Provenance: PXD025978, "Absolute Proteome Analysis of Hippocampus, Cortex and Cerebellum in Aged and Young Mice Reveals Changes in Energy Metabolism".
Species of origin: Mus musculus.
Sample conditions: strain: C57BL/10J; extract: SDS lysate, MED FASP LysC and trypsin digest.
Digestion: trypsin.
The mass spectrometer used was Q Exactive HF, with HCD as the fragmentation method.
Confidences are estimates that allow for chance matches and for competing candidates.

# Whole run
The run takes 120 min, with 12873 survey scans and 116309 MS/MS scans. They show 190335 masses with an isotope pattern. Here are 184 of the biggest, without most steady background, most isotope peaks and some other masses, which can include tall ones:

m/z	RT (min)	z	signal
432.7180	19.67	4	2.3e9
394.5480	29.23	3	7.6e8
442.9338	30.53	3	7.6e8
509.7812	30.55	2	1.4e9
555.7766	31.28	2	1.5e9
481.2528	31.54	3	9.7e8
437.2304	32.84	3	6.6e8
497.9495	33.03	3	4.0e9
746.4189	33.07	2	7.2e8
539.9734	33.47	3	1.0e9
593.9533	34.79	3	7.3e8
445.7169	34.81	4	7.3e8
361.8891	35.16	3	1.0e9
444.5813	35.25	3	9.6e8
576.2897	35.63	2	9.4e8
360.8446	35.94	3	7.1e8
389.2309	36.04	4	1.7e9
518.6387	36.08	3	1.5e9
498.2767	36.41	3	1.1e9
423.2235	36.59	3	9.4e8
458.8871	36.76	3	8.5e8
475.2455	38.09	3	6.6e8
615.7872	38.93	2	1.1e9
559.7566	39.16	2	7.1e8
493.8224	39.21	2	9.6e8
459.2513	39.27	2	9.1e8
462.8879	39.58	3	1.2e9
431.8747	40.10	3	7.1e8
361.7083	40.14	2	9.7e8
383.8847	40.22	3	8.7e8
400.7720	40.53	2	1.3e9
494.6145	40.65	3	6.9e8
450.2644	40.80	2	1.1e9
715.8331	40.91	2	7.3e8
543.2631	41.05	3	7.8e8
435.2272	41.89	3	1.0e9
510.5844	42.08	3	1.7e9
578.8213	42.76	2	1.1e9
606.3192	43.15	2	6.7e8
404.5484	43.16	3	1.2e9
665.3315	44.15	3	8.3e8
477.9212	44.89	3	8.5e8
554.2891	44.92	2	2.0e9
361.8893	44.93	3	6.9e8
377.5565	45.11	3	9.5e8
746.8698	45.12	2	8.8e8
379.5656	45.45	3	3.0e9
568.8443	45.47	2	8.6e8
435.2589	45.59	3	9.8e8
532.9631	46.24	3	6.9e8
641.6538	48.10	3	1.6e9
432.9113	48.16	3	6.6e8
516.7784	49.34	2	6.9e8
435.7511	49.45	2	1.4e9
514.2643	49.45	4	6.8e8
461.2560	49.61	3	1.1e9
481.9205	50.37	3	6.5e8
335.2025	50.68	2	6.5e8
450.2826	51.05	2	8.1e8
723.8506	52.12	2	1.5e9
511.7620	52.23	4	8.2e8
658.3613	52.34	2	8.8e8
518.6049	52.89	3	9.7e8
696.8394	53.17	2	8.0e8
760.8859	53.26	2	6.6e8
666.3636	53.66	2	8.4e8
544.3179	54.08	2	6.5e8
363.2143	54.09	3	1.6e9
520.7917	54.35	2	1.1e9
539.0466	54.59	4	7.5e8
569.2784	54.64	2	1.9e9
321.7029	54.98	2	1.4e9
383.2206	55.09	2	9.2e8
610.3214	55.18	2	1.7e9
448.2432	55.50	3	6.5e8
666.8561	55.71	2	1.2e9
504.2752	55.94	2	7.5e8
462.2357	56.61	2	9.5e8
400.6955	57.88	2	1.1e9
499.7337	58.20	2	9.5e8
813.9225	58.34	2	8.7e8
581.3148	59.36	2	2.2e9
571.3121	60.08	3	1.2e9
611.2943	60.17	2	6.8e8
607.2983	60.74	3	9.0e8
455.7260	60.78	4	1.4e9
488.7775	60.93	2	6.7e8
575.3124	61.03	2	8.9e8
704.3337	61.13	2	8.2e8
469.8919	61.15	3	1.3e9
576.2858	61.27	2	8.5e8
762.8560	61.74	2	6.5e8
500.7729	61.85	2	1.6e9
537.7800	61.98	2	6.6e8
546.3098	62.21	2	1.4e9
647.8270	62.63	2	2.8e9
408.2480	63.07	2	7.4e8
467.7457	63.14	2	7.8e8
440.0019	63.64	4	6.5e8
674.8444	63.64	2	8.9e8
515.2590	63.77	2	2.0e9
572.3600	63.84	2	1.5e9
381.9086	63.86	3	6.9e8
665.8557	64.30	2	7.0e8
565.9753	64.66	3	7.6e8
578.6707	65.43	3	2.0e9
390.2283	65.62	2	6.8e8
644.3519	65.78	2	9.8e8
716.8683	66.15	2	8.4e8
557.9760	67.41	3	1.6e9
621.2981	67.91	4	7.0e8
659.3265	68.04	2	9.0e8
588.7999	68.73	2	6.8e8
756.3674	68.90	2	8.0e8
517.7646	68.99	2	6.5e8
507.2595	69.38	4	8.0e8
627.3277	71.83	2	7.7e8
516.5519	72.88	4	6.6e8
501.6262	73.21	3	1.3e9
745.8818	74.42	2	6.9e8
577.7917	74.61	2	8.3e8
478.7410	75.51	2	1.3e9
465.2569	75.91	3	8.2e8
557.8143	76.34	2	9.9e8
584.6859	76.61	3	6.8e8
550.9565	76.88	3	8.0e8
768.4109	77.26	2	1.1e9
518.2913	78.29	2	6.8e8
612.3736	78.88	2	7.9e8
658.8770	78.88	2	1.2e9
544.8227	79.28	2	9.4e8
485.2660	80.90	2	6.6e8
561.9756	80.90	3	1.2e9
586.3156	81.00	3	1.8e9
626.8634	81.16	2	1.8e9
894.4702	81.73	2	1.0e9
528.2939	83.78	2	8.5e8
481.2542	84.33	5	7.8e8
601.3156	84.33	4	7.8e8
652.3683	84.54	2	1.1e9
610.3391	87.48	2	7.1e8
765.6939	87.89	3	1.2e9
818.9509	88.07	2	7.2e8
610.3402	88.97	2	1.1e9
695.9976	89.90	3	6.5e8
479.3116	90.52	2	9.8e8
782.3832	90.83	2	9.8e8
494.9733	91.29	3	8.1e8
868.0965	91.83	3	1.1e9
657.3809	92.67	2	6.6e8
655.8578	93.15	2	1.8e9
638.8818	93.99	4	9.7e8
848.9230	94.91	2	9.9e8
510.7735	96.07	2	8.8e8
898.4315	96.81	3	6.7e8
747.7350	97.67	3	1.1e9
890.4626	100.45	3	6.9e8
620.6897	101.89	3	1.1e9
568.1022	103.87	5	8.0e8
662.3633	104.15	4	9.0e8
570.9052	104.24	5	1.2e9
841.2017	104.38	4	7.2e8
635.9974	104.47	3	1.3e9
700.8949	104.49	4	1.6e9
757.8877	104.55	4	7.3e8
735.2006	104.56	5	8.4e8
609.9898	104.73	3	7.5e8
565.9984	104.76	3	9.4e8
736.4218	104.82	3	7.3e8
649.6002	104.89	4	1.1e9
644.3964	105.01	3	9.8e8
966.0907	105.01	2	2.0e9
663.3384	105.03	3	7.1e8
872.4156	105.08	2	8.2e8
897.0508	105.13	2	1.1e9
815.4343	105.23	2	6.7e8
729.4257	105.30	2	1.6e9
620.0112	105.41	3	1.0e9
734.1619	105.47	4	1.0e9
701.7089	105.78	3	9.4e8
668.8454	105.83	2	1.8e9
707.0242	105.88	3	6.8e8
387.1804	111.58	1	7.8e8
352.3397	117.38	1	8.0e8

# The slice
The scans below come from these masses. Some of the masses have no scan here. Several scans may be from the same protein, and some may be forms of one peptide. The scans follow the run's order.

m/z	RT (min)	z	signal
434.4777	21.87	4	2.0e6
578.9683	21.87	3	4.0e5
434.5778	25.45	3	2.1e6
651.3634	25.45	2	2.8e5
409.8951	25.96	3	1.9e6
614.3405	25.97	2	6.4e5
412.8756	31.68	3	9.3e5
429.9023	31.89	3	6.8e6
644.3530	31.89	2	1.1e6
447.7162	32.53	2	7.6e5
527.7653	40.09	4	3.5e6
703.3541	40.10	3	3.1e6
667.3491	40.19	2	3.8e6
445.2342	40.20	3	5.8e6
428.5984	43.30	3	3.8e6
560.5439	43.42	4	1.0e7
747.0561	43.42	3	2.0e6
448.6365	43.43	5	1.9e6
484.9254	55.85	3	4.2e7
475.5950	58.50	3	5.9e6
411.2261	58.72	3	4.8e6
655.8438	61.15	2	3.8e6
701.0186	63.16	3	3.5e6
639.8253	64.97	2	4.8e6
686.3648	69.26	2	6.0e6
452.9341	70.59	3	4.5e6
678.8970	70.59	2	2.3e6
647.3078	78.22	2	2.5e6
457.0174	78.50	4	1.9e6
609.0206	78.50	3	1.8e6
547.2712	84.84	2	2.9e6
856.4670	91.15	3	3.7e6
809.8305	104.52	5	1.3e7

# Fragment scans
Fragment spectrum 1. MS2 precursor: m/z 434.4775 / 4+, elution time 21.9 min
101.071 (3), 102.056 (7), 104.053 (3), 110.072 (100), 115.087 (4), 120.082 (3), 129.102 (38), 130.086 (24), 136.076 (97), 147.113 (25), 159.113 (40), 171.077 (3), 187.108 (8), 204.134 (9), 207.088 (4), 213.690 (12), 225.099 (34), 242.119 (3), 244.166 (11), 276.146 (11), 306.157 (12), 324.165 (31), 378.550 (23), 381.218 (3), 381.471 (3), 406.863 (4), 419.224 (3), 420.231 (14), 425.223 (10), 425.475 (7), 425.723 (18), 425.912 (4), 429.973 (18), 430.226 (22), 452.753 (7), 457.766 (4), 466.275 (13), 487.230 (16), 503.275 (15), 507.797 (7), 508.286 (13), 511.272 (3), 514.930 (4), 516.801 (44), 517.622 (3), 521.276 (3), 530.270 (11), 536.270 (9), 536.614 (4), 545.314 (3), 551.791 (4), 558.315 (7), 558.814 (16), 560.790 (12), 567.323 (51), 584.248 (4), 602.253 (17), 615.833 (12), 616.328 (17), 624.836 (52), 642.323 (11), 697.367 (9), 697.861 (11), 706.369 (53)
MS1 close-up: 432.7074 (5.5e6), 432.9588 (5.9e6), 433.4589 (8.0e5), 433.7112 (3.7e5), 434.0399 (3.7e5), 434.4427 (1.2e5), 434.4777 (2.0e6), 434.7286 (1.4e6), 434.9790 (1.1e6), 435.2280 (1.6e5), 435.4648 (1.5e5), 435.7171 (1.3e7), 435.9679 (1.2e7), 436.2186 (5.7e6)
Leading candidate: HSVYDTTNRTGRSLK (high, 99%)
Fragment matches: 110.072 = imm. H, 129.102 = y1-H2O+, 130.086 = y1-NH3+, 136.076 = imm. Y, 147.113 = y1+, 159.113 = internal-SV-CO, 187.108 = internal-SV, 207.088 = b2-H2O+, 225.099 = b2+, 306.157 = b3-H2O+, 324.165 = b3+, 378.550 = y10+++, 429.973 = prec-H2O++++, 430.226 = prec-NH3++++, 457.766 = y8-NH3++, 466.275 = y8++, 487.230 = b4+, 507.797 = y9-H2O++, 508.286 = y9-NH3++, 516.801 = y9++, 530.270 = b14+++, 558.315 = y10-H2O++, 558.814 = y10-NH3++, 567.323 = y10++, 584.248 = b5-H2O+, 602.253 = b5+, 615.833 = y11-H2O++, 616.328 = y11-NH3++, 624.836 = y11++, 697.367 = y12-H2O++, 697.861 = y12-NH3++, 706.369 = y12++

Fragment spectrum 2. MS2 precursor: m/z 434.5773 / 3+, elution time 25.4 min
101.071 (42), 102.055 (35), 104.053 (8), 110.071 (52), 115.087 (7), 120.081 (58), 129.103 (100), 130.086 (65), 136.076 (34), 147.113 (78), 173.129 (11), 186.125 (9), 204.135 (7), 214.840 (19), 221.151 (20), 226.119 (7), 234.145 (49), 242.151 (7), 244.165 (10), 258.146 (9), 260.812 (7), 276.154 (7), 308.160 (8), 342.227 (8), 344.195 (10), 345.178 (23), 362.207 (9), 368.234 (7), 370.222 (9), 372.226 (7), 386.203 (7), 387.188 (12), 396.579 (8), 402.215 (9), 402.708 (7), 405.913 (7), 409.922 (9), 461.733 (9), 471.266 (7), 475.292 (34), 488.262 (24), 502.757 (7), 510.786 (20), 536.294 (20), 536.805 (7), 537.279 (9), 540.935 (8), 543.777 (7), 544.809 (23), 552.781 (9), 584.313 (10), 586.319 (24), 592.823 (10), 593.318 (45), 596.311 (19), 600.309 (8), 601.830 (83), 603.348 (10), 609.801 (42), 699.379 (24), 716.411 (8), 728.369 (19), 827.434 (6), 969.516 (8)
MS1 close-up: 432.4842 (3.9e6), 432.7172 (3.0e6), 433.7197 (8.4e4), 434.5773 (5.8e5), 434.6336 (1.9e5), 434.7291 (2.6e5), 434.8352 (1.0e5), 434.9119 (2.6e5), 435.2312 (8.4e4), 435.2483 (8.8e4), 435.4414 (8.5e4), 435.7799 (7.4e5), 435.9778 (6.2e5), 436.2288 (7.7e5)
Leading candidate: VNRVTEQLQSK (high, 99%)
Fragment matches: 101.071 = imm. Q, 102.055 = imm. E, 129.103 = y1-H2O+, 130.086 = y1-NH3+, 147.113 = y1+, 186.125 = a2+, 234.145 = y2+, 242.151 = internal-QL, 342.227 = a3+, 344.195 = y3-H2O+, 345.178 = y3-NH3+, 362.207 = y3+, 370.222 = b3+, 471.266 = internal-NRVT, 475.292 = y4+, 536.294 = y9-NH3++, 544.809 = y9++, 586.319 = y5-NH3+, 592.823 = y10-H2O++, 593.318 = y10-NH3++, 601.830 = y10++, 603.348 = y5+, 699.379 = b6+, 827.434 = b7+

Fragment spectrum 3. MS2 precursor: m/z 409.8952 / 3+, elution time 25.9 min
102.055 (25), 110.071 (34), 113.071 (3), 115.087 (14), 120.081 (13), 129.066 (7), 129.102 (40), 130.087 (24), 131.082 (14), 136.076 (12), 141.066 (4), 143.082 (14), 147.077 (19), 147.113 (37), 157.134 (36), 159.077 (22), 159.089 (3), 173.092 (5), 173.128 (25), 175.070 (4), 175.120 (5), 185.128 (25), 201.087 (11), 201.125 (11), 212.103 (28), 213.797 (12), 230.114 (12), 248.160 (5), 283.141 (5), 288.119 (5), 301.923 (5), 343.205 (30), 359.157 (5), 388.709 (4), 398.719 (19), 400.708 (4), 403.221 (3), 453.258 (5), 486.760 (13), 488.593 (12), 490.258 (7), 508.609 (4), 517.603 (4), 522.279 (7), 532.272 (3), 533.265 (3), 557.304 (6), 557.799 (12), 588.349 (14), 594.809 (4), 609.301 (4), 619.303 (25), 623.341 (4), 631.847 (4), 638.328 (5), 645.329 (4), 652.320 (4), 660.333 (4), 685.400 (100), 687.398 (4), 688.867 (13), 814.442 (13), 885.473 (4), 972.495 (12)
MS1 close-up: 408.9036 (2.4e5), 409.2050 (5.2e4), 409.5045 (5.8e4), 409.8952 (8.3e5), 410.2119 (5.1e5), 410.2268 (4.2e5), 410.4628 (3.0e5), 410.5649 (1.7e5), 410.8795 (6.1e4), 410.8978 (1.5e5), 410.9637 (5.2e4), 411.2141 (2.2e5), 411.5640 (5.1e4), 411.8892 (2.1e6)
Leading candidate: IAASAEPADRVK (high, 99%)
Fragment matches: 102.055 = imm. E, 115.087 = internal-AA-CO, 129.102 = y1-H2O+, 130.087 = y1-NH3+, 131.082 = internal-AS-CO, 141.066 = internal-AS-H2O, 143.082 = internal-AA, 147.113 = y1+, 157.134 = a2+, 159.077 = internal-AS, 173.092 = internal-AE-CO, 185.128 = b2+, 201.087 = internal-AE, 212.103 = internal-AAS-H2O, 230.114 = internal-AAS, 288.119 = internal-SAE, 343.205 = y6++, 359.157 = internal-ASAE, 398.719 = y7-H2O++, 486.760 = y9++, 522.279 = y10++, 532.272 = b11-H2O++, 557.799 = y11++, 588.349 = y5+, 685.400 = y6+, 814.442 = y7+, 885.473 = y8+

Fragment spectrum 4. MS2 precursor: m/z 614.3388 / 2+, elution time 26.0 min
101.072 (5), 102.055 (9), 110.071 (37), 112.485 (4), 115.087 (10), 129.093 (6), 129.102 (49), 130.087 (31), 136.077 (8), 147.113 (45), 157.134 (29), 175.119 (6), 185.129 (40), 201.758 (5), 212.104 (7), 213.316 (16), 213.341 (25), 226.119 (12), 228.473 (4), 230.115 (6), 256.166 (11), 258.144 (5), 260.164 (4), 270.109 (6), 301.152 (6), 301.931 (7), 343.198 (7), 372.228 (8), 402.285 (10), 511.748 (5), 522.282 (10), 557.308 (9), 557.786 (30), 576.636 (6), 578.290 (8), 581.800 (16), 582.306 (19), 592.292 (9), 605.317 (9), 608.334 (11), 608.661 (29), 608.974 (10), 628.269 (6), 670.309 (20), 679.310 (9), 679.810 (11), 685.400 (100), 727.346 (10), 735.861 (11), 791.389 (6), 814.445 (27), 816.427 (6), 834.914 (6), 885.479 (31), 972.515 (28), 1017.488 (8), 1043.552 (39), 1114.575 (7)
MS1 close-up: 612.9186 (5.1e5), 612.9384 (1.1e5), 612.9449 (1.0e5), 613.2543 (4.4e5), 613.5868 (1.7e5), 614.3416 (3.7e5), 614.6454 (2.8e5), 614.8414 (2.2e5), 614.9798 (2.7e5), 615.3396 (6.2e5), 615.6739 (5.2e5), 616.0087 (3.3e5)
The same neutral mass as scan 3, at another charge and at about the same time. Shared peaks include that scan's b2+, y1+, y6+, y7+, y8+ and y10++.
Leading candidate: IAASAEPADRVK (high, 99%)
Fragment matches: 102.055 = imm. E, 129.102 = y1-H2O+, 130.087 = y1-NH3+, 147.113 = y1+, 157.134 = a2+, 185.129 = b2+, 212.104 = internal-AAS-H2O, 230.115 = internal-AAS, 256.166 = b3+, 301.152 = internal-AASA, 343.198 = b4+, 402.285 = y3+, 522.282 = y10++, 685.400 = y6+, 814.445 = y7+, 885.479 = y8+, 972.515 = y9+, 1043.552 = y10+, 1114.575 = y11+

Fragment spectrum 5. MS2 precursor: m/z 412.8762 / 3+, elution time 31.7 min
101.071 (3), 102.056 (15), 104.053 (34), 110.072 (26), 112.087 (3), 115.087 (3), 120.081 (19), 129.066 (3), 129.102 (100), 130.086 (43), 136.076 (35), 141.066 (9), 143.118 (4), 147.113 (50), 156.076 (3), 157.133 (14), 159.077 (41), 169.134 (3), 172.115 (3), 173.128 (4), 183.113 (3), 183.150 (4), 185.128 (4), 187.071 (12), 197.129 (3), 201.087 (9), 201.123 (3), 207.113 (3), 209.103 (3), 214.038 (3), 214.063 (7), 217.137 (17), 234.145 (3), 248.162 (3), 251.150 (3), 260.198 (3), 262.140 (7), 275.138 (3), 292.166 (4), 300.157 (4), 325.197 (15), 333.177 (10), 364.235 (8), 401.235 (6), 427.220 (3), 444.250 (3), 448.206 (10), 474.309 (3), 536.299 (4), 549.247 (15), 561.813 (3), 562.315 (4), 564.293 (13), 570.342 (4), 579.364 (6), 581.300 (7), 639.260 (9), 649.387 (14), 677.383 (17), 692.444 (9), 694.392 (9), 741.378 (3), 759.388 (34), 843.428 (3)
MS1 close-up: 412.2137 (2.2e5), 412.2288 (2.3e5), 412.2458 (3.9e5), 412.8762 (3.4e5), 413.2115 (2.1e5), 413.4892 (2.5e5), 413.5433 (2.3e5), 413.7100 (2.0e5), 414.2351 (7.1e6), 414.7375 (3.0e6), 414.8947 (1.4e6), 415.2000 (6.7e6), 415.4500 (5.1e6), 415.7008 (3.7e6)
Leading candidate: DAYKPITDADK (high, 99%)
Fragment matches: 129.102 = y1-H2O+, 130.086 = y1-NH3+, 136.076 = imm. Y, 147.113 = y1+, 159.077 = a2+, 187.071 = b2+, 262.140 = y2+, 333.177 = y3+, 427.220 = internal-PITD, 444.250 = y8++, 448.206 = y4+, 549.247 = y5+, 741.378 = y7-H2O+, 759.388 = y7+

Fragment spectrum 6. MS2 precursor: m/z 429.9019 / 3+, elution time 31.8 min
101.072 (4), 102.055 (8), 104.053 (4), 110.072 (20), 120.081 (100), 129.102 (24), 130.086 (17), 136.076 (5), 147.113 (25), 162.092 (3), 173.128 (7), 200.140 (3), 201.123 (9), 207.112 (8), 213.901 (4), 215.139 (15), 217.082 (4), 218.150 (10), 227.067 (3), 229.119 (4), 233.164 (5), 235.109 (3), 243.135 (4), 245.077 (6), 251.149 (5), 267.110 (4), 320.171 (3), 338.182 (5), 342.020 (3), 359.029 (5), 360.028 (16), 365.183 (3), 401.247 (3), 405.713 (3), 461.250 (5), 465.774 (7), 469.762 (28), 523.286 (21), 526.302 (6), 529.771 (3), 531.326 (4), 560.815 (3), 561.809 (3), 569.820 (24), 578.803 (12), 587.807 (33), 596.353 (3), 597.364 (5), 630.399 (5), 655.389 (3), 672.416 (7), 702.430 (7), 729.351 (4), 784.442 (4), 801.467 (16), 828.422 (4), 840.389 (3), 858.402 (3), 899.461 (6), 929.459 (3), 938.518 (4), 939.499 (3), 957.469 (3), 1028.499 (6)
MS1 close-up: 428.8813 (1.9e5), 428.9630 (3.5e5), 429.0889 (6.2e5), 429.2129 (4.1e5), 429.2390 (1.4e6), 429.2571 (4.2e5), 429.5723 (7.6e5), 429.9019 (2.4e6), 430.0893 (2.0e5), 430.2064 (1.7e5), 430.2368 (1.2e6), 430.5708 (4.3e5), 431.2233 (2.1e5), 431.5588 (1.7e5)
Leading candidate: IEDEVTRQVAK (high, 99%)
Fragment matches: 101.072 = imm. Q, 102.055 = imm. E, 129.102 = y1-H2O+, 130.086 = y1-NH3+, 147.113 = y1+, 200.140 = y2-H2O+, 201.123 = y2-NH3+, 215.139 = a2+, 218.150 = y2+, 243.135 = b2+, 401.247 = y7++, 465.774 = y8++, 523.286 = y9++, 578.803 = y10-H2O++, 587.807 = y10++, 702.430 = y6+

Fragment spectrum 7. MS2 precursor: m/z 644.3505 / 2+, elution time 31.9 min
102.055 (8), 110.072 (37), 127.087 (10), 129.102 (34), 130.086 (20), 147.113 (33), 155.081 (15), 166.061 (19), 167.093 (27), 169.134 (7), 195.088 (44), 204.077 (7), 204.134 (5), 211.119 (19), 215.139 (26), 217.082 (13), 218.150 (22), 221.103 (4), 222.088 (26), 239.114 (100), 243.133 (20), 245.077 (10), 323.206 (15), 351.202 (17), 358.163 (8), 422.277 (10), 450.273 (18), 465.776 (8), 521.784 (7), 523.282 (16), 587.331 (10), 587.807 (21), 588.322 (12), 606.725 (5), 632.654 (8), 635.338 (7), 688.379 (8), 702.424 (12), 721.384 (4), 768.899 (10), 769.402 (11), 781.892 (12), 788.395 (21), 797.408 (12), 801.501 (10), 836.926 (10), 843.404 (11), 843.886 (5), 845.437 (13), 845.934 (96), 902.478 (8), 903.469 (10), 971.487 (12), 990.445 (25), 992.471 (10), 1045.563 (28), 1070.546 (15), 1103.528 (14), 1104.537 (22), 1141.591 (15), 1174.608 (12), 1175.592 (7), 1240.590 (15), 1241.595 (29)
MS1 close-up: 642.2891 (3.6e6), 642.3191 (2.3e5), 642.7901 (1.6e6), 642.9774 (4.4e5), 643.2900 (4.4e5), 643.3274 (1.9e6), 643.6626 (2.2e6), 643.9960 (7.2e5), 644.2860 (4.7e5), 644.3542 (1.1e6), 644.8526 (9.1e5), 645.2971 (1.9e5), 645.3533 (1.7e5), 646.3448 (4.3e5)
The same neutral mass as scan 6, in a different charge state and at about the same time. Shared peaks include scan 6's b2+, y1+, y2+, y6+, y8++, y9++ and y10++.
Leading candidate: IEDEVTRQVAK (high, 99%)
Fragment matches: 102.055 = imm. E, 129.102 = y1-H2O+, 130.086 = y1-NH3+, 147.113 = y1+, 215.139 = a2+, 218.150 = y2+, 243.133 = b2+, 358.163 = b3+, 465.776 = y8++, 523.282 = y9++, 587.807 = y10++, 635.338 = prec-H2O++, 702.424 = y6+, 801.501 = y7+, 971.487 = b8+, 1045.563 = y9+, 1070.546 = b9+, 1141.591 = b10+, 1174.608 = y10+
Apparently also in the isolation window: THPGPVVHLSDSPRDEGK (3+, m/z 643.33): 204.134 = y2+, 239.114 = b2+, 688.379 = b7+, 788.395 = y7+, 990.445 = y9+, 1103.528 = y10+, 1240.590 = y11+

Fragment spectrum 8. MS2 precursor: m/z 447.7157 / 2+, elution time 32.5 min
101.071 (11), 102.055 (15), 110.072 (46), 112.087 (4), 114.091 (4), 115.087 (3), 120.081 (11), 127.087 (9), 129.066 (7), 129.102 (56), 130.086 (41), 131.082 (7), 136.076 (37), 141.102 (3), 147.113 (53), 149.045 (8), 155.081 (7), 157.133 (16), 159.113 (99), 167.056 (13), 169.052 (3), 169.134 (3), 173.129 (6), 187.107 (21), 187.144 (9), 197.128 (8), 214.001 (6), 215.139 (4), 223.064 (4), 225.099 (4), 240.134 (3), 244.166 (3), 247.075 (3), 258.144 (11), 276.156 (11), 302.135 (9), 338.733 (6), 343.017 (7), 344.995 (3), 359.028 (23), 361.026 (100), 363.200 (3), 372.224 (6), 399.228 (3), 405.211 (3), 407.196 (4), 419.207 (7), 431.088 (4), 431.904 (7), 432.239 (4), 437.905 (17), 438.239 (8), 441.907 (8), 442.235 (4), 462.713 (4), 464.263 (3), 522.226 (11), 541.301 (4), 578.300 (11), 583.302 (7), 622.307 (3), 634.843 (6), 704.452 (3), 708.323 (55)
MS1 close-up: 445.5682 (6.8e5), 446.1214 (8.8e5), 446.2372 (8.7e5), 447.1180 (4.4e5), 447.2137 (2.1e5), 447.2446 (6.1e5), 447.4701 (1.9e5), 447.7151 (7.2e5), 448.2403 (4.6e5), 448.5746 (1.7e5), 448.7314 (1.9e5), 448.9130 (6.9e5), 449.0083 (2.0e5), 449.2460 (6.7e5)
Leading candidate: SVSVDMEK (high, 98%)
Fragment matches: 102.055 = imm. E, 129.102 = y1-H2O+, 130.086 = y1-NH3+, 147.113 = y1+, 159.113 = a2+, 187.107 = b2+, 258.144 = y2-H2O+, 276.156 = y2+, 302.135 = internal-SVD, 407.196 = y3+, 522.226 = y4+, 708.323 = y6+

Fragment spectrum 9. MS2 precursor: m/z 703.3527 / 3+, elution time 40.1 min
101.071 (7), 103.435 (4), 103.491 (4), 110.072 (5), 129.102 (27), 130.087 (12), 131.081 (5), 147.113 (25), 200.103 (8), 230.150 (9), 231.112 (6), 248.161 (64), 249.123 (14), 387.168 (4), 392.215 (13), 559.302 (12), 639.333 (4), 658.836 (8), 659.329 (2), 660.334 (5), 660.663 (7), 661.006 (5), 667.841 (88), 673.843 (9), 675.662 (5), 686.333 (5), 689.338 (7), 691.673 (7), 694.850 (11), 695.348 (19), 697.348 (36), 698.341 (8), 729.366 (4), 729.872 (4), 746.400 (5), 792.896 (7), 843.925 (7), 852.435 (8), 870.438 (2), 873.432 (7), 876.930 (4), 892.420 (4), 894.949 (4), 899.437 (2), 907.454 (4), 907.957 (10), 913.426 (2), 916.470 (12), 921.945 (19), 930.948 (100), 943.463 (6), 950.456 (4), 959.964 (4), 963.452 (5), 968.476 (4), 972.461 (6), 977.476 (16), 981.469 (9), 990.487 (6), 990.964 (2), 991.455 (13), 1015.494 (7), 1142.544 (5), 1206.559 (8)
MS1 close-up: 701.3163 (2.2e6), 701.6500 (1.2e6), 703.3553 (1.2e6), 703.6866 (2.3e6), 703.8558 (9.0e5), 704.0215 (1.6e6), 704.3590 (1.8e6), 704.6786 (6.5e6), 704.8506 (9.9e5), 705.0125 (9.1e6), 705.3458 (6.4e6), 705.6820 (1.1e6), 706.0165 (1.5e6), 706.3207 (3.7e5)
Leading candidate: EFQEVSRDTQRQLQDTK (fairly high, 85%); else other (very low, 15%)
Fragment matches: 101.071 = imm. Q, 129.102 = y1-H2O+, 130.087 = y1-NH3+, 147.113 = y1+, 230.150 = y2-H2O+, 248.161 = y2+, 249.123 = a2+, 387.168 = b3-H2O+, 559.302 = y9++, 660.334 = y16+++, 660.663 = y16+++ isotope, 697.348 = prec-H2O+++, 729.872 = y12-NH3++, 843.925 = y14-NH3++, 852.435 = y14++, 873.432 = b14++, 907.454 = y15-H2O++, 907.957 = y15-NH3++, 916.470 = y15++, 921.945 = b15-H2O++, 930.948 = b15++, 963.452 = a8+, 972.461 = b16-H2O++, 981.469 = b16++, 991.455 = b8+

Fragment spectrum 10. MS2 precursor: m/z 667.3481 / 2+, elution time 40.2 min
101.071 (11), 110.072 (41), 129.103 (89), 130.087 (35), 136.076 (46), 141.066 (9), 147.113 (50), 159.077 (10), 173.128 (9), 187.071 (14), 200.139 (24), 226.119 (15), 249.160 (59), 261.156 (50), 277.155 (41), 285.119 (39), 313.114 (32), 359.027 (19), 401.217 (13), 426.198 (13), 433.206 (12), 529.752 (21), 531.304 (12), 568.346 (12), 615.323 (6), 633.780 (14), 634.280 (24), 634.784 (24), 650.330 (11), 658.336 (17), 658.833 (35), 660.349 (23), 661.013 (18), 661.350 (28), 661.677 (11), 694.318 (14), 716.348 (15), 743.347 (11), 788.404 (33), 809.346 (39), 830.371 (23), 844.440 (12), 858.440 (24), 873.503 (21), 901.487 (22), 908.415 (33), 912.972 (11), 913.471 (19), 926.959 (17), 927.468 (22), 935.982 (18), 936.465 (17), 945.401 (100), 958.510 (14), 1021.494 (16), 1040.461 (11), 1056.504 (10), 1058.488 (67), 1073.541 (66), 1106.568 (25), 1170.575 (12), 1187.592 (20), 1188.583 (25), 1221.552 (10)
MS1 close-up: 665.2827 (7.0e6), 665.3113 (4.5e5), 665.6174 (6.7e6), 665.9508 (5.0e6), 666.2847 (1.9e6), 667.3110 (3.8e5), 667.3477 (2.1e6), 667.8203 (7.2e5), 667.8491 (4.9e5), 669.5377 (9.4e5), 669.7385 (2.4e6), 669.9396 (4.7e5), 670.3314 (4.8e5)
Leading candidate: RFQVEQIGDNK (high, 99%)
Fragment matches: 101.071 = imm. Q, 129.103 = y1-H2O+, 130.087 = y1-NH3+, 147.113 = y1+, 261.156 = y2+, 433.206 = y4+, 531.304 = b4+, 658.336 = prec-H2O++, 658.833 = prec-NH3++, 660.349 = b5+, 788.404 = b6+, 901.487 = b7+, 958.510 = b8+, 1056.504 = b9-NH3+, 1073.541 = b9+, 1187.592 = b10+

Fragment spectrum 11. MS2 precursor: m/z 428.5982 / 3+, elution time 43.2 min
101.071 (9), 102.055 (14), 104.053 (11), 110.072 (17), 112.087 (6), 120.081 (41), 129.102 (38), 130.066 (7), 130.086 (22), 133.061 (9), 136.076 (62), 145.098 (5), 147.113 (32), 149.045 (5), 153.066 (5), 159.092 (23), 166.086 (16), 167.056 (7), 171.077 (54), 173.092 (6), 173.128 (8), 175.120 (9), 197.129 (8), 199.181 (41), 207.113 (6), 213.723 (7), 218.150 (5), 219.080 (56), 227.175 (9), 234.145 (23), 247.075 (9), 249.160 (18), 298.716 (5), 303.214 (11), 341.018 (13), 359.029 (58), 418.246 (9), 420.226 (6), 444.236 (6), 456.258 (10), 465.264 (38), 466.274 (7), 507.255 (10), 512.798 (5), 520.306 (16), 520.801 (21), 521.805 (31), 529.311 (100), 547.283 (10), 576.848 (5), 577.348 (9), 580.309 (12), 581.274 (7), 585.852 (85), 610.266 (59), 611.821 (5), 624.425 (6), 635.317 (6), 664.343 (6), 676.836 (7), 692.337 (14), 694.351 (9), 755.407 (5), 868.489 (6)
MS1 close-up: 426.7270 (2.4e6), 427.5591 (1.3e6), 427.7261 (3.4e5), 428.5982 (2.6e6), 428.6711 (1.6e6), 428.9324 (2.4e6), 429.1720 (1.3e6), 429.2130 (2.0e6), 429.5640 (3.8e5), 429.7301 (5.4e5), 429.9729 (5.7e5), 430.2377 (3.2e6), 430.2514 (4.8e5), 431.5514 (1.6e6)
Leading candidate: LLQRLLEDRK (high, 99%)
Fragment matches: 101.071 = imm. Q, 102.055 = imm. E, 112.087 = imm. R-NH3, 129.102 = y1-H2O+, 130.086 = y1-NH3+, 147.113 = y1+, 199.181 = a2+, 227.175 = b2+, 303.214 = y2+, 418.246 = y3+, 520.306 = y8-H2O++, 520.801 = y8-NH3++, 529.311 = y8++, 547.283 = y4+, 576.848 = y9-H2O++, 585.852 = y9++, 624.425 = b5+

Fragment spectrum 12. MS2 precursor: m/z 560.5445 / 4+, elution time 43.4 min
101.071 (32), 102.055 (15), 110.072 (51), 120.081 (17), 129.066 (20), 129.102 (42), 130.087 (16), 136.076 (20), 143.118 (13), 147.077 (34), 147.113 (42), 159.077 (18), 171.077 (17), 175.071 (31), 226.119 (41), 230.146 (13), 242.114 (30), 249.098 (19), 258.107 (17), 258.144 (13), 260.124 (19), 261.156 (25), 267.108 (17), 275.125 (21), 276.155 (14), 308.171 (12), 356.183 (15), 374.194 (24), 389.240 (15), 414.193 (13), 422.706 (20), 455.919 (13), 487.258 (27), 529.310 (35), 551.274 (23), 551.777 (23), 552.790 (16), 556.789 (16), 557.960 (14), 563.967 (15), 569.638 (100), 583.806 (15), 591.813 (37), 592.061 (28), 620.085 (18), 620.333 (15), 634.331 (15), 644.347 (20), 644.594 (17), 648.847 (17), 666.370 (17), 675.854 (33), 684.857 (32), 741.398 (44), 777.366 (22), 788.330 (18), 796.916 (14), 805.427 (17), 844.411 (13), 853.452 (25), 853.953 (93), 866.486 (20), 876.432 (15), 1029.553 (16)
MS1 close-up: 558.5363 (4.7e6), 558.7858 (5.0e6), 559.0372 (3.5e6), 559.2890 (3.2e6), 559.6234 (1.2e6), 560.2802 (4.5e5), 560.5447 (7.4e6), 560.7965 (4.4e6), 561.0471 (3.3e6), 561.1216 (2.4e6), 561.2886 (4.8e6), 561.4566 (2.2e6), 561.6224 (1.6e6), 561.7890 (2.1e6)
Leading candidate: HHVLQNDVLAHQSTVEAVNK (fairly high, 90%)
Fragment matches: 101.071 = imm. Q, 102.055 = imm. E, 110.072 = imm. H, 129.102 = y1-H2O+, 130.087 = y1-NH3+, 147.113 = y1+, 261.156 = y2+, 275.125 = b2+, 308.171 = b5++, 356.183 = b3-H2O+, 374.194 = b3+, 414.193 = b7-NH3++, 422.706 = b7++, 556.789 = y10++, 648.847 = y12++, 844.411 = b7+

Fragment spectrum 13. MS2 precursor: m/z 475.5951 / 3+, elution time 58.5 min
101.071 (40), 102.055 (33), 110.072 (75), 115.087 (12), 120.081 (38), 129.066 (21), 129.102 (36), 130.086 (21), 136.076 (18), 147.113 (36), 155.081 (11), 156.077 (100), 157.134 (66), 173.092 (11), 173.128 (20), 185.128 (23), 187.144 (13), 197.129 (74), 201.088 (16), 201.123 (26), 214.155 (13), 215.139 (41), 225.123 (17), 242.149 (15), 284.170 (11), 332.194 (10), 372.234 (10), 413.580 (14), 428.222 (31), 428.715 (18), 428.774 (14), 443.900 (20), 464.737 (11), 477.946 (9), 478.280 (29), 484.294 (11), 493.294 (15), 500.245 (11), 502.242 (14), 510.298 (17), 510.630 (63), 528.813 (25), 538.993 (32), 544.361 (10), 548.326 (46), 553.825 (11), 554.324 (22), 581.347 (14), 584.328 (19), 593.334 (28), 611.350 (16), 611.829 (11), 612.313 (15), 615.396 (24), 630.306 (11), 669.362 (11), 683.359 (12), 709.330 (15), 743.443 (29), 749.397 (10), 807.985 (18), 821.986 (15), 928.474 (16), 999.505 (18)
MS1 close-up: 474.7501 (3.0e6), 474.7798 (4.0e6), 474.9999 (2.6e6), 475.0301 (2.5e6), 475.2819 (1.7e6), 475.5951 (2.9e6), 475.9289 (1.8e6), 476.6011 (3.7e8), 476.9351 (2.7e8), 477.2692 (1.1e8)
Leading candidate: ALQLAGQLQSMHK (high, 99%)
Fragment matches: 101.071 = imm. Q, 110.072 = imm. H, 129.102 = y1-H2O+, 130.086 = y1-NH3+, 147.113 = y1+, 157.134 = a2+, 185.128 = b2+, 242.149 = internal-LAG, 284.170 = y2+, 464.737 = y8++, 502.242 = y4+, 554.324 = b6+, 611.829 = y11-H2O++, 612.313 = y11-NH3++, 630.306 = y5+, 928.474 = y8+, 999.505 = y9+

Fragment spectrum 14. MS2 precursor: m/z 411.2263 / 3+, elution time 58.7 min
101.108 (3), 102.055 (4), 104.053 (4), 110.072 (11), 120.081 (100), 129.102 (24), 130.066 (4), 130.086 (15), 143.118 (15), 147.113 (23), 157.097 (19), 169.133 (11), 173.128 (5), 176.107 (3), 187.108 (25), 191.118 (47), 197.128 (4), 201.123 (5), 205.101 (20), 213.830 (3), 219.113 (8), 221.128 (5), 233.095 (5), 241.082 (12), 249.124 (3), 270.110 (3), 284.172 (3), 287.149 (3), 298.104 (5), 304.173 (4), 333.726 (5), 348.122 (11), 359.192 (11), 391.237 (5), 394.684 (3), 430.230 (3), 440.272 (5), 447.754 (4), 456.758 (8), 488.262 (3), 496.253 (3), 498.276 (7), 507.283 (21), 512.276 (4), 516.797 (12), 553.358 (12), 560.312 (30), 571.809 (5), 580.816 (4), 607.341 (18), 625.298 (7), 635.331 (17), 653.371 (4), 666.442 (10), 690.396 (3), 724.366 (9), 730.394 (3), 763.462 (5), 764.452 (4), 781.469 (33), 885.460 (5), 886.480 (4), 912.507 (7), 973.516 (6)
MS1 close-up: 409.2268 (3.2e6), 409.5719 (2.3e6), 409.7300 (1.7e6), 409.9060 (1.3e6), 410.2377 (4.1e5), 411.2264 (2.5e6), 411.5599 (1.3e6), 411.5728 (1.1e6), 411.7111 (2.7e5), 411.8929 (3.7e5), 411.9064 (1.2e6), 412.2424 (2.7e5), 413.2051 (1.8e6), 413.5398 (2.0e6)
Leading candidate: AFTMDILRHK (high, 99%)
Fragment matches: 101.108 = imm. K, 104.053 = imm. M, 110.072 = imm. H, 120.081 = imm. F, 129.102 = y1-H2O+, 130.086 = y1-NH3+, 147.113 = y1+, 191.118 = a2+, 205.101 = internal-TM-CO, 219.113 = b2+, 221.128 = internal-FT-CO, 233.095 = internal-TM, 249.124 = internal-FT, 284.172 = y2+, 333.726 = y5++, 348.122 = internal-TMD, 391.237 = y6++, 440.272 = y3+, 447.754 = y7-H2O++, 456.758 = y7++, 498.276 = y8-H2O++, 507.283 = y8++, 553.358 = y4+, 571.809 = y9-H2O++, 580.816 = y9++, 666.442 = y5+, 763.462 = y6-H2O+, 781.469 = y6+, 912.507 = y7+

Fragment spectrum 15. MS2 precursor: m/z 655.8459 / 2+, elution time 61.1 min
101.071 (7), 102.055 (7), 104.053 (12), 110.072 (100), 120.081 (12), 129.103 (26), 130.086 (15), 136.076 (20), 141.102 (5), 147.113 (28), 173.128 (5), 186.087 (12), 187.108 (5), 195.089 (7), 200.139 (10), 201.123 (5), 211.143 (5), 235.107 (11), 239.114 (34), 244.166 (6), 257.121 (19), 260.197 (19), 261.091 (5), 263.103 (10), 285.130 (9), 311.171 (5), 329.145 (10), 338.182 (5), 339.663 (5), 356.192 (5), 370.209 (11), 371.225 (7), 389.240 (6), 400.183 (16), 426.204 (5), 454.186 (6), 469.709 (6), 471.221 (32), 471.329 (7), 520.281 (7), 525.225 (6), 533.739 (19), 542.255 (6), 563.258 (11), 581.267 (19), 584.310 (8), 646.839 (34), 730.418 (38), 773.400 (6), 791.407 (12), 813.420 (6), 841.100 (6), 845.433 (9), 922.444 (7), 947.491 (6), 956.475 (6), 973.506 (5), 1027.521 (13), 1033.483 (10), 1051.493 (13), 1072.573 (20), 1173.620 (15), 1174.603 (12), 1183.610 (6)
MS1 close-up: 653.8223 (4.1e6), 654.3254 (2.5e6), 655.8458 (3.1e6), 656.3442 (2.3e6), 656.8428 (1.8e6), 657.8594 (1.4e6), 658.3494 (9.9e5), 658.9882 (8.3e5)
Leading candidate: HTVQDPLMELK (high, 99%)
Fragment matches: 101.071 = imm. Q, 102.055 = imm. E, 104.053 = imm. M, 110.072 = imm. H, 129.103 = y1-H2O+, 130.086 = y1-NH3+, 147.113 = y1+, 173.128 = internal-TV-CO, 201.123 = internal-TV, 211.143 = internal-PL, 239.114 = b2+, 260.197 = y2+, 261.091 = internal-ME, 338.182 = b3+, 339.663 = b6++, 371.225 = y3-H2O+, 389.240 = y3+, 520.281 = y4+, 563.258 = b5-H2O+, 581.267 = b5+, 584.310 = internal-PLMEL, 646.839 = prec-H2O++, 730.418 = y6+, 773.400 = b7-H2O+, 791.407 = b7+, 922.444 = b8+, 956.475 = y8-NH3+, 973.506 = y8+, 1033.483 = b9-H2O+, 1051.493 = b9+, 1072.573 = y9+, 1173.620 = y10+

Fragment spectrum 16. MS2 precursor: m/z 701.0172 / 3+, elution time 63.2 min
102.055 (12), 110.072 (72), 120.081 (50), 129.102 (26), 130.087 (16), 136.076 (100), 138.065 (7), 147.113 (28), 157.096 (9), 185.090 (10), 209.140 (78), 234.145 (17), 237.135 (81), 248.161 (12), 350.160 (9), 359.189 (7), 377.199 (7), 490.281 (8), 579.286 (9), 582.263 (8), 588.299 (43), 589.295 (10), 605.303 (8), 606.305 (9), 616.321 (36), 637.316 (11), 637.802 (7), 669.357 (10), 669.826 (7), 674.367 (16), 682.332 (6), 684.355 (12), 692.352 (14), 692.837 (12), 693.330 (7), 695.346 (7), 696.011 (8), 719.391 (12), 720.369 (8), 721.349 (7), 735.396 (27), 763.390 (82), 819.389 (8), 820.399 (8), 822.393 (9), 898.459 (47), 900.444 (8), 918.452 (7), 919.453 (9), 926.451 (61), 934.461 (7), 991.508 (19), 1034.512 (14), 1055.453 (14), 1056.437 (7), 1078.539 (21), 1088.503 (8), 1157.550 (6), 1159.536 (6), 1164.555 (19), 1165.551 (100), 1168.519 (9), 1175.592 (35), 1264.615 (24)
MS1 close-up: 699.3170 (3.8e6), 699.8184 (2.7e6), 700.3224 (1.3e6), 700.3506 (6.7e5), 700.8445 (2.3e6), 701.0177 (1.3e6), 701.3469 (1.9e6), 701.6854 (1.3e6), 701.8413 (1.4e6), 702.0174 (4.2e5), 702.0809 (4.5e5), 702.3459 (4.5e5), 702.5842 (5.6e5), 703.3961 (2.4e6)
Leading candidate: RFPASGFYPSGSQTQIETK (high, 99%)
Fragment matches: 102.055 = imm. E, 120.081 = imm. F, 129.102 = y1-H2O+, 130.087 = y1-NH3+, 136.076 = imm. Y, 147.113 = y1+, 157.096 = internal-PS-CO, 185.090 = internal-PS, 237.135 = y4-NH3++, 248.161 = y2+, 359.189 = y3-H2O+, 588.299 = y11++, 616.321 = b6+, 669.826 = y12++, 695.346 = prec-NH3+++, 719.391 = y6+, 735.396 = a7+, 763.390 = b7+, 898.459 = a8+, 926.451 = b8+, 991.508 = y9+, 1078.539 = y10+, 1175.592 = y11+

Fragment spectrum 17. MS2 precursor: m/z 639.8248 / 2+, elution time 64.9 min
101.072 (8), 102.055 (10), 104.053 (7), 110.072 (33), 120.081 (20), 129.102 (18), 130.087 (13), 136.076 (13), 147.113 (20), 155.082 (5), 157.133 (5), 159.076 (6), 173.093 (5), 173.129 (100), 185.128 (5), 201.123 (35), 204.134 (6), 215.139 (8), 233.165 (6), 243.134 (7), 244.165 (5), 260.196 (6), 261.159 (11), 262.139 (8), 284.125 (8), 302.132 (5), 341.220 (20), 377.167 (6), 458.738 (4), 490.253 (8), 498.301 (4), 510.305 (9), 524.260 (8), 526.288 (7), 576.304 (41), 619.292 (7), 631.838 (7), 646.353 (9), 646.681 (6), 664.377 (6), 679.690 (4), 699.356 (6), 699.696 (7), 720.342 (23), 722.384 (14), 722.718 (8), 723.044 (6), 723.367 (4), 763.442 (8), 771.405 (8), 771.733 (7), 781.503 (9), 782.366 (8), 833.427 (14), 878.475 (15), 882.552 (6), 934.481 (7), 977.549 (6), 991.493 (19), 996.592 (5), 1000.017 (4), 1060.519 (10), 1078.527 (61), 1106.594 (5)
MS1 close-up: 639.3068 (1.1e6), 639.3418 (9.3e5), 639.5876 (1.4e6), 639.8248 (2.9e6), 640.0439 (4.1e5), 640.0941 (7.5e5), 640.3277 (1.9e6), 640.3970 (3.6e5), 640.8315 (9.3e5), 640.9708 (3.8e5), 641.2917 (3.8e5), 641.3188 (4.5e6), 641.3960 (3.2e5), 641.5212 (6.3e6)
Leading candidate: SLSGTLTELDDK (high, 99%)
Fragment matches: 102.055 = imm. E, 129.102 = y1-H2O+, 130.087 = y1-NH3+, 147.113 = y1+, 159.076 = internal-GT, 173.129 = a2+, 201.123 = b2+, 215.139 = internal-TL, 243.134 = internal-EL, 262.139 = y2+, 377.167 = y3+, 458.738 = y8-H2O++, 490.253 = y4+, 619.292 = y5+, 720.342 = y6+, 833.427 = y7+, 934.481 = y8+, 991.493 = y9+, 1060.519 = y10-H2O+, 1078.527 = y10+

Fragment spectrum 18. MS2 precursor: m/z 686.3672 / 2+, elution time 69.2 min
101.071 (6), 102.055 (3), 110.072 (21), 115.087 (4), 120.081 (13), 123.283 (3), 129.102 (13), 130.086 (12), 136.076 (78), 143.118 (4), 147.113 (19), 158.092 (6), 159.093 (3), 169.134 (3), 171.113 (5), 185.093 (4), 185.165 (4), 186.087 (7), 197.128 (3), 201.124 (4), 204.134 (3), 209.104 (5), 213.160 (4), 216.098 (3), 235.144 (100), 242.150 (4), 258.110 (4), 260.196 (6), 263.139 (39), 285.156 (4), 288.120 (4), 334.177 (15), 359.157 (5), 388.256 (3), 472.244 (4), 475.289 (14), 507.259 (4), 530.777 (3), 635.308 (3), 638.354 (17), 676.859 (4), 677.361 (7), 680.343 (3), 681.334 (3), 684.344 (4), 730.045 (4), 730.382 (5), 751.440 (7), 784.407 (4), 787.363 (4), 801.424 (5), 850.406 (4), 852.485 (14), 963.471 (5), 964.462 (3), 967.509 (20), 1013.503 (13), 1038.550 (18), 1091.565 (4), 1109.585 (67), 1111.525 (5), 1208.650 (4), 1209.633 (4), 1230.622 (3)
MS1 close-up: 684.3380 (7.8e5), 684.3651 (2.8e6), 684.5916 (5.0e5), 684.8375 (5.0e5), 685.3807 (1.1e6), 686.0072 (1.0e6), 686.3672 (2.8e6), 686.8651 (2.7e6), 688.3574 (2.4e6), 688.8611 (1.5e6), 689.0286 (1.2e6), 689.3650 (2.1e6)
Leading candidate: YVAADTLYSQIK (fairly high, 90%)
Fragment matches: 101.071 = imm. Q, 129.102 = y1-H2O+, 130.086 = y1-NH3+, 136.076 = imm. Y, 143.118 = internal-VA-CO, 147.113 = y1+, 171.113 = internal-VA, 216.098 = internal-SQ, 235.144 = a2+, 242.150 = internal-QI, 258.110 = internal-AAD, 260.196 = y2+, 263.139 = b2+, 288.120 = internal-ADT, 334.177 = b3+, 359.157 = internal-AADT, 388.256 = y3+, 475.289 = y4+, 638.354 = y5+, 677.361 = prec-H2O++, 751.440 = y6+, 852.485 = y7+, 967.509 = y8+, 1038.550 = y9+, 1091.565 = y10-H2O+, 1109.585 = y10+, 1208.650 = y11+

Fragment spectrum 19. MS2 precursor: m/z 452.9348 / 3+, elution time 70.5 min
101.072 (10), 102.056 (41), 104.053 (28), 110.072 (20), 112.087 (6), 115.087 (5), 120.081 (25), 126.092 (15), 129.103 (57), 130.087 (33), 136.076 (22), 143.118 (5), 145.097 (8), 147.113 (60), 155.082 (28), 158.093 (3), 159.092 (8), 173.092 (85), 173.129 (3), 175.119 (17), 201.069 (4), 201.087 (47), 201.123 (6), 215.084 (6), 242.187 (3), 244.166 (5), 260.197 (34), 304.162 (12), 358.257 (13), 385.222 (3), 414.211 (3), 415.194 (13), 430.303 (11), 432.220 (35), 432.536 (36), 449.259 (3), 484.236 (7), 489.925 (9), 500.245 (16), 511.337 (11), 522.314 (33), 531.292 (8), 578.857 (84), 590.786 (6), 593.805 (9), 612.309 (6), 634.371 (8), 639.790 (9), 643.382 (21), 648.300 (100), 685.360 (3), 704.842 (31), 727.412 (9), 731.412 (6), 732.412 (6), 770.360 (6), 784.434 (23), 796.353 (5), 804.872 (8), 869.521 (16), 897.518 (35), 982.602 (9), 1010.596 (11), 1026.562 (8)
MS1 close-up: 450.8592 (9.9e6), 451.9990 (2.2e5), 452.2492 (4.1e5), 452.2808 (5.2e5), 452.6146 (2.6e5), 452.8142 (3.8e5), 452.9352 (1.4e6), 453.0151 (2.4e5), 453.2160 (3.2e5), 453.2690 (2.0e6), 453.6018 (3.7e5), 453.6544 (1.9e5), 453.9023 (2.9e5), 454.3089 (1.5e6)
Leading candidate: AELSRQLEGILK (high, 99%)
Fragment matches: 101.072 = imm. Q, 102.056 = imm. E, 112.087 = imm. R-NH3, 129.103 = y1-H2O+, 130.087 = y1-NH3+, 147.113 = y1+, 173.092 = a2+, 201.087 = b2+, 242.187 = y2-H2O+, 260.197 = y2+, 430.303 = y4+, 522.314 = y9++, 578.857 = y10++, 634.371 = y11-H2O++, 643.382 = y11++, 685.360 = b6+
Apparently also in the isolation window: RIDDGHRLCNDLMSCVQER (5+, m/z 452.81): 175.119 = y1+, 304.162 = y2+, 385.222 = b3+, 432.220 = y3+, 500.245 = b4+, 531.292 = y4+

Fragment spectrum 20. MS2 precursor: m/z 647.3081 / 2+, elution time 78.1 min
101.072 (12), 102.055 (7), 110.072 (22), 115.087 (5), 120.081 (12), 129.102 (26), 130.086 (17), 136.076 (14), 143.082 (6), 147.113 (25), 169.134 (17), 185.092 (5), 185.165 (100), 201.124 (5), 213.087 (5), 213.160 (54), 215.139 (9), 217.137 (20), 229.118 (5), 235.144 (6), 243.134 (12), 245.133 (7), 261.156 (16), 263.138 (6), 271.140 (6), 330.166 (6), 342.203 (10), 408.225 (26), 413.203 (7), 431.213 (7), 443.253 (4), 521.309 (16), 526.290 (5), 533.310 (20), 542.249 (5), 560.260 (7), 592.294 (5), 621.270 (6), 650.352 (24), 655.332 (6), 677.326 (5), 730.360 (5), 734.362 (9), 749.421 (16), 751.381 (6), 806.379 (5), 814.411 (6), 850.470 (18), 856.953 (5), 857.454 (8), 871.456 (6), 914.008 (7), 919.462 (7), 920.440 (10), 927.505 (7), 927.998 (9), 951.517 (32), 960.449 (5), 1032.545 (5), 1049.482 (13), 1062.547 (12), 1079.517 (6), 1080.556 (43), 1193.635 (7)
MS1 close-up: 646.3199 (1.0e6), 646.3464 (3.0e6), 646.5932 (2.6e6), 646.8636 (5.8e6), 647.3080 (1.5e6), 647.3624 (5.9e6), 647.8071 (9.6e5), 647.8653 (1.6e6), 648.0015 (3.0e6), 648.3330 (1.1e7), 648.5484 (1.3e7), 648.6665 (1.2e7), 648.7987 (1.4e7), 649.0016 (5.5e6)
Leading candidate: LMEWLEESEK (high, 99%)
Fragment matches: 102.055 = imm. E, 129.102 = y1-H2O+, 130.086 = y1-NH3+, 147.113 = y1+, 217.137 = a2+, 245.133 = b2+, 542.249 = b4-H2O+, 560.260 = b4+, 621.270 = y5+, 655.332 = b5-H2O+, 734.362 = y6+, 920.440 = y7+, 1049.482 = y8+

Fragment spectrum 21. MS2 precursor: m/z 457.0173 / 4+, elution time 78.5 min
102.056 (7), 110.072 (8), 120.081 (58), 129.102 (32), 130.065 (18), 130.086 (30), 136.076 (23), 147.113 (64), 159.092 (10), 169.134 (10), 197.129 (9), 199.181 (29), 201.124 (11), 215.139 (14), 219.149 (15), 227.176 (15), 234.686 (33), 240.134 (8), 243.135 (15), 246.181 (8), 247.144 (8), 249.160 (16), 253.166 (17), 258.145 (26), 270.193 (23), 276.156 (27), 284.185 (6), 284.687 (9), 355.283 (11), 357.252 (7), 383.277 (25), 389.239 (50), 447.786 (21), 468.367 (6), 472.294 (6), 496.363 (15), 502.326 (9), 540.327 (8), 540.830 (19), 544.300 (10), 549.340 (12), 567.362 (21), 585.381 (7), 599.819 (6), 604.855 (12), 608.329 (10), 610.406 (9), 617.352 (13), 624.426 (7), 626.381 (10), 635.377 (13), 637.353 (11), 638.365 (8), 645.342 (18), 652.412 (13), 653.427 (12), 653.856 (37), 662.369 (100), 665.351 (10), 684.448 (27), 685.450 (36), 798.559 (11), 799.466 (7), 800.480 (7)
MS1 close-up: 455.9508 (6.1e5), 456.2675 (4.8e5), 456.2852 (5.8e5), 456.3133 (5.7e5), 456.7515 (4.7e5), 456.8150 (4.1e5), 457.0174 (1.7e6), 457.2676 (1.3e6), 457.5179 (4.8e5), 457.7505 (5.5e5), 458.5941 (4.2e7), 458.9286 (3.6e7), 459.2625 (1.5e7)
Leading candidate: LRILNQRWQDILEK (high, 99%)
Fragment matches: 102.056 = imm. E, 129.102 = y1-H2O+, 130.086 = y1-NH3+, 147.113 = y1+, 159.092 = imm. W, 199.181 = internal-IL-CO, 215.139 = internal-LE-CO, 227.176 = internal-IL, 243.135 = internal-LE, 253.166 = b2-NH3+, 258.145 = y2-H2O+, 270.193 = b2+, 276.156 = y2+, 355.283 = a3+, 383.277 = b3+, 389.239 = y3+, 447.786 = b7++, 468.367 = a4+, 496.363 = b4+, 502.326 = y4+, 540.830 = b8++, 544.300 = y8++, 599.819 = y9-NH3++, 604.855 = b9++, 608.329 = y9++, 610.406 = b5+, 617.352 = y5+, 653.856 = b10-NH3++, 662.369 = b10++, 665.351 = y10++

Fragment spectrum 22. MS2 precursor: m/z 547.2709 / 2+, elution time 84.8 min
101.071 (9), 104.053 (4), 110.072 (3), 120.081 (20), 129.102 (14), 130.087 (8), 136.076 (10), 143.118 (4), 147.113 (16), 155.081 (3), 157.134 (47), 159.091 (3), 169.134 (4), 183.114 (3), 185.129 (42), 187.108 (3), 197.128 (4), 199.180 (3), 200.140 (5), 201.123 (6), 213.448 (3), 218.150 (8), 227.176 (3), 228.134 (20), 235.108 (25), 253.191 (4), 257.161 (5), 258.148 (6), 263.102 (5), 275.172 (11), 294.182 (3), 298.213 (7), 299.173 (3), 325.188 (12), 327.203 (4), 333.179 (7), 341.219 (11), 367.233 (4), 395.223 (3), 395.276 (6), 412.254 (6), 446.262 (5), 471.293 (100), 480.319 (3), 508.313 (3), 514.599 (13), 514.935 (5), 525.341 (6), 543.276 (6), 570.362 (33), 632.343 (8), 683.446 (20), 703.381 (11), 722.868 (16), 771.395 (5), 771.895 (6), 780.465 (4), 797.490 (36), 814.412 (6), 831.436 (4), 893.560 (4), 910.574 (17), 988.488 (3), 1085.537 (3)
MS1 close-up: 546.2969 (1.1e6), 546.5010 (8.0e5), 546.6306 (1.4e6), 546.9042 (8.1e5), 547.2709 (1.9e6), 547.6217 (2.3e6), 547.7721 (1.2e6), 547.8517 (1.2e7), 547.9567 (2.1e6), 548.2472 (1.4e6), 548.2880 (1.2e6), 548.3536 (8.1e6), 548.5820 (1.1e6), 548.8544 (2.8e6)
Leading candidate: DFQAWLDAK (high, 99%)
Fragment matches: 101.071 = imm. Q, 120.081 = imm. F, 129.102 = y1-H2O+, 130.087 = y1-NH3+, 147.113 = y1+, 159.091 = imm. W, 200.140 = y2-H2O+, 201.123 = y2-NH3+, 218.150 = y2+, 235.108 = a2+, 263.102 = b2+, 333.179 = y3+, 446.262 = y4+, 632.343 = y5+, 703.381 = y6+, 814.412 = y7-NH3+, 831.436 = y7+
Apparently also in the isolation window: ALLNLVPVQK (2+, m/z 547.85): 185.129 = b2+, 275.172 = y2+, 298.213 = b3+, 412.254 = b4+, 471.293 = y4+, 525.341 = b5+, 570.362 = y5+, 683.446 = y6+, 797.490 = y7+, 910.574 = y8+

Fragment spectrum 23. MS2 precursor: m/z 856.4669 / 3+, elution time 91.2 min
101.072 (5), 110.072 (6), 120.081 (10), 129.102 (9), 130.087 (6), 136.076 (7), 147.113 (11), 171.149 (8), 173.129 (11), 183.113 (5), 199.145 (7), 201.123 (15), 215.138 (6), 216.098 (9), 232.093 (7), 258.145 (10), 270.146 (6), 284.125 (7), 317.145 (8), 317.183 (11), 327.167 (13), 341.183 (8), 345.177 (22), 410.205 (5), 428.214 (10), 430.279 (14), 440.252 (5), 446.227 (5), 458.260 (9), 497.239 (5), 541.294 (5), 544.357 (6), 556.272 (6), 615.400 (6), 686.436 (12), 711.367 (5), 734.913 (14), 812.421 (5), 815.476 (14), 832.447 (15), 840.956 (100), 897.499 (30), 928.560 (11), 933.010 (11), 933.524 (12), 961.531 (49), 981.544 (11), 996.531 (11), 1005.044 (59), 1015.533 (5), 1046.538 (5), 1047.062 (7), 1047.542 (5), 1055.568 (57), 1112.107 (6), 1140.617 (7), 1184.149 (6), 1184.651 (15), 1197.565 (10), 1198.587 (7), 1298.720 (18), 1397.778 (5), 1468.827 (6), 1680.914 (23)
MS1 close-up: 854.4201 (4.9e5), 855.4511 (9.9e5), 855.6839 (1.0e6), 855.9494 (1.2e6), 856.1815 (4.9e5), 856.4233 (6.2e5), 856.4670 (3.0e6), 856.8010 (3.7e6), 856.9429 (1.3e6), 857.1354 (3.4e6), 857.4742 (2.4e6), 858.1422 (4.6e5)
Leading candidate: LSSGLTSGALPDAVNQQLEAAQRLK (high, 99%)
Fragment matches: 101.072 = imm. Q, 129.102 = y1-H2O+, 130.087 = y1-NH3+, 147.113 = y1+, 173.129 = a2+, 183.113 = b2-H2O+, 201.123 = b2+, 215.138 = internal-LT, 216.098 = internal-SGA, 232.093 = internal-SSG, 258.145 = internal-SGL, 270.146 = b3-H2O+, 284.125 = internal-PDA, 317.145 = internal-TSGA, 317.183 = a4+, 327.167 = b4-H2O+, 345.177 = b4+, 440.252 = b5-H2O+, 458.260 = b5+, 497.239 = internal-PDAVN, 541.294 = b6-H2O+, 544.357 = y4+, 615.400 = y5+, 686.436 = y6+, 734.913 = y13++, 815.476 = y7+, 832.447 = y15-NH3++, 840.956 = y15++, 897.499 = y16++, 928.560 = y8+, 933.010 = y17++, 961.531 = y18++, 996.531 = y19-NH3++, 1005.044 = y19++, 1047.062 = y20-NH3++, 1055.568 = y20++, 1112.107 = y21++, 1140.617 = y22++, 1184.149 = y23++, 1184.651 = y23++ isotope, 1298.720 = y11+, 1397.778 = y12+, 1468.827 = y13+, 1680.914 = y15+

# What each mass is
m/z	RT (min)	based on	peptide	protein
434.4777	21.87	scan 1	HSVYDTTNRTGRSLK	Dst
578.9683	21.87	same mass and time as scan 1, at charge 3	HSVYDTTNRTGRSLK	Dst
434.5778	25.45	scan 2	VNRVTEQLQSK	Dst
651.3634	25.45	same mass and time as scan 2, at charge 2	VNRVTEQLQSK	Dst
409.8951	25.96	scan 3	IAASAEPADRVK	Dst
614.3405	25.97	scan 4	IAASAEPADRVK	Dst
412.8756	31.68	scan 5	DAYKPITDADK	Dst
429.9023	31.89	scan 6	IEDEVTRQVAK	Dst
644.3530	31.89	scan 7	IEDEVTRQVAK	Dst
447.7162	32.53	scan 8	SVSVDMEK	Dst
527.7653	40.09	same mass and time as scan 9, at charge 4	EFQEVSRDTQRQLQDTK	Dst
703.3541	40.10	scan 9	EFQEVSRDTQRQLQDTK	Dst
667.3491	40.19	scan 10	RFQVEQIGDNK	Dst
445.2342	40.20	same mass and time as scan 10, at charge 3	RFQVEQIGDNK	Dst
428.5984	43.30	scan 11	LLQRLLEDRK	Dst
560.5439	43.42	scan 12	HHVLQNDVLAHQSTVEAVNK	Dst
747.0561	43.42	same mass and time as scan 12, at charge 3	HHVLQNDVLAHQSTVEAVNK	Dst
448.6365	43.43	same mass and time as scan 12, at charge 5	HHVLQNDVLAHQSTVEAVNK	Dst
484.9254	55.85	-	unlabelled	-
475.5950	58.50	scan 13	ALQLAGQLQSMHK	Dst
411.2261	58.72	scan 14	AFTMDILRHK	Dst
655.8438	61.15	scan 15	HTVQDPLMELK	Dst
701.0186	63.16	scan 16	RFPASGFYPSGSQTQIETK	Dst
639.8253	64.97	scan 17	SLSGTLTELDDK	Dst
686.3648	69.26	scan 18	YVAADTLYSQIK	Dst
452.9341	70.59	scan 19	AELSRQLEGILK	Dst
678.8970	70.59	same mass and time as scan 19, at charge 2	AELSRQLEGILK	Dst
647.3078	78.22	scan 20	LMEWLEESEK	Dst
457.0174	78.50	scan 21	LRILNQRWQDILEK	Dst
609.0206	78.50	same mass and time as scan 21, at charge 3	LRILNQRWQDILEK	Dst
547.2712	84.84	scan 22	DFQAWLDAK	Dst
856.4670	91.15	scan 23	LSSGLTSGALPDAVNQQLEAAQRLK	Dst
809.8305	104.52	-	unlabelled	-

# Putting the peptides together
- Scans 1, 2, 3, 4, 5, 6, 7, 8, 9, 10, 11, 12, 13, 14, 15, 16, 17, 18, 19, 20, 21, 22 and 23: 21 peptides of Dystonin (Dst, Q91ZU6). These scans cover residues 4678-4714, 4745-4756, 4788-4796, 4974-4984, 4997-5013, 5368-5377, 5390-5401, 5539-5551, 5695-5704, 5841-5852, 5912-5919, 6167-6177, 6242-6261, 6282-6295, 6538-6547, 6580-6594, 6945-6963, 7089-7110 and 7116-7126 of its 7393 residues.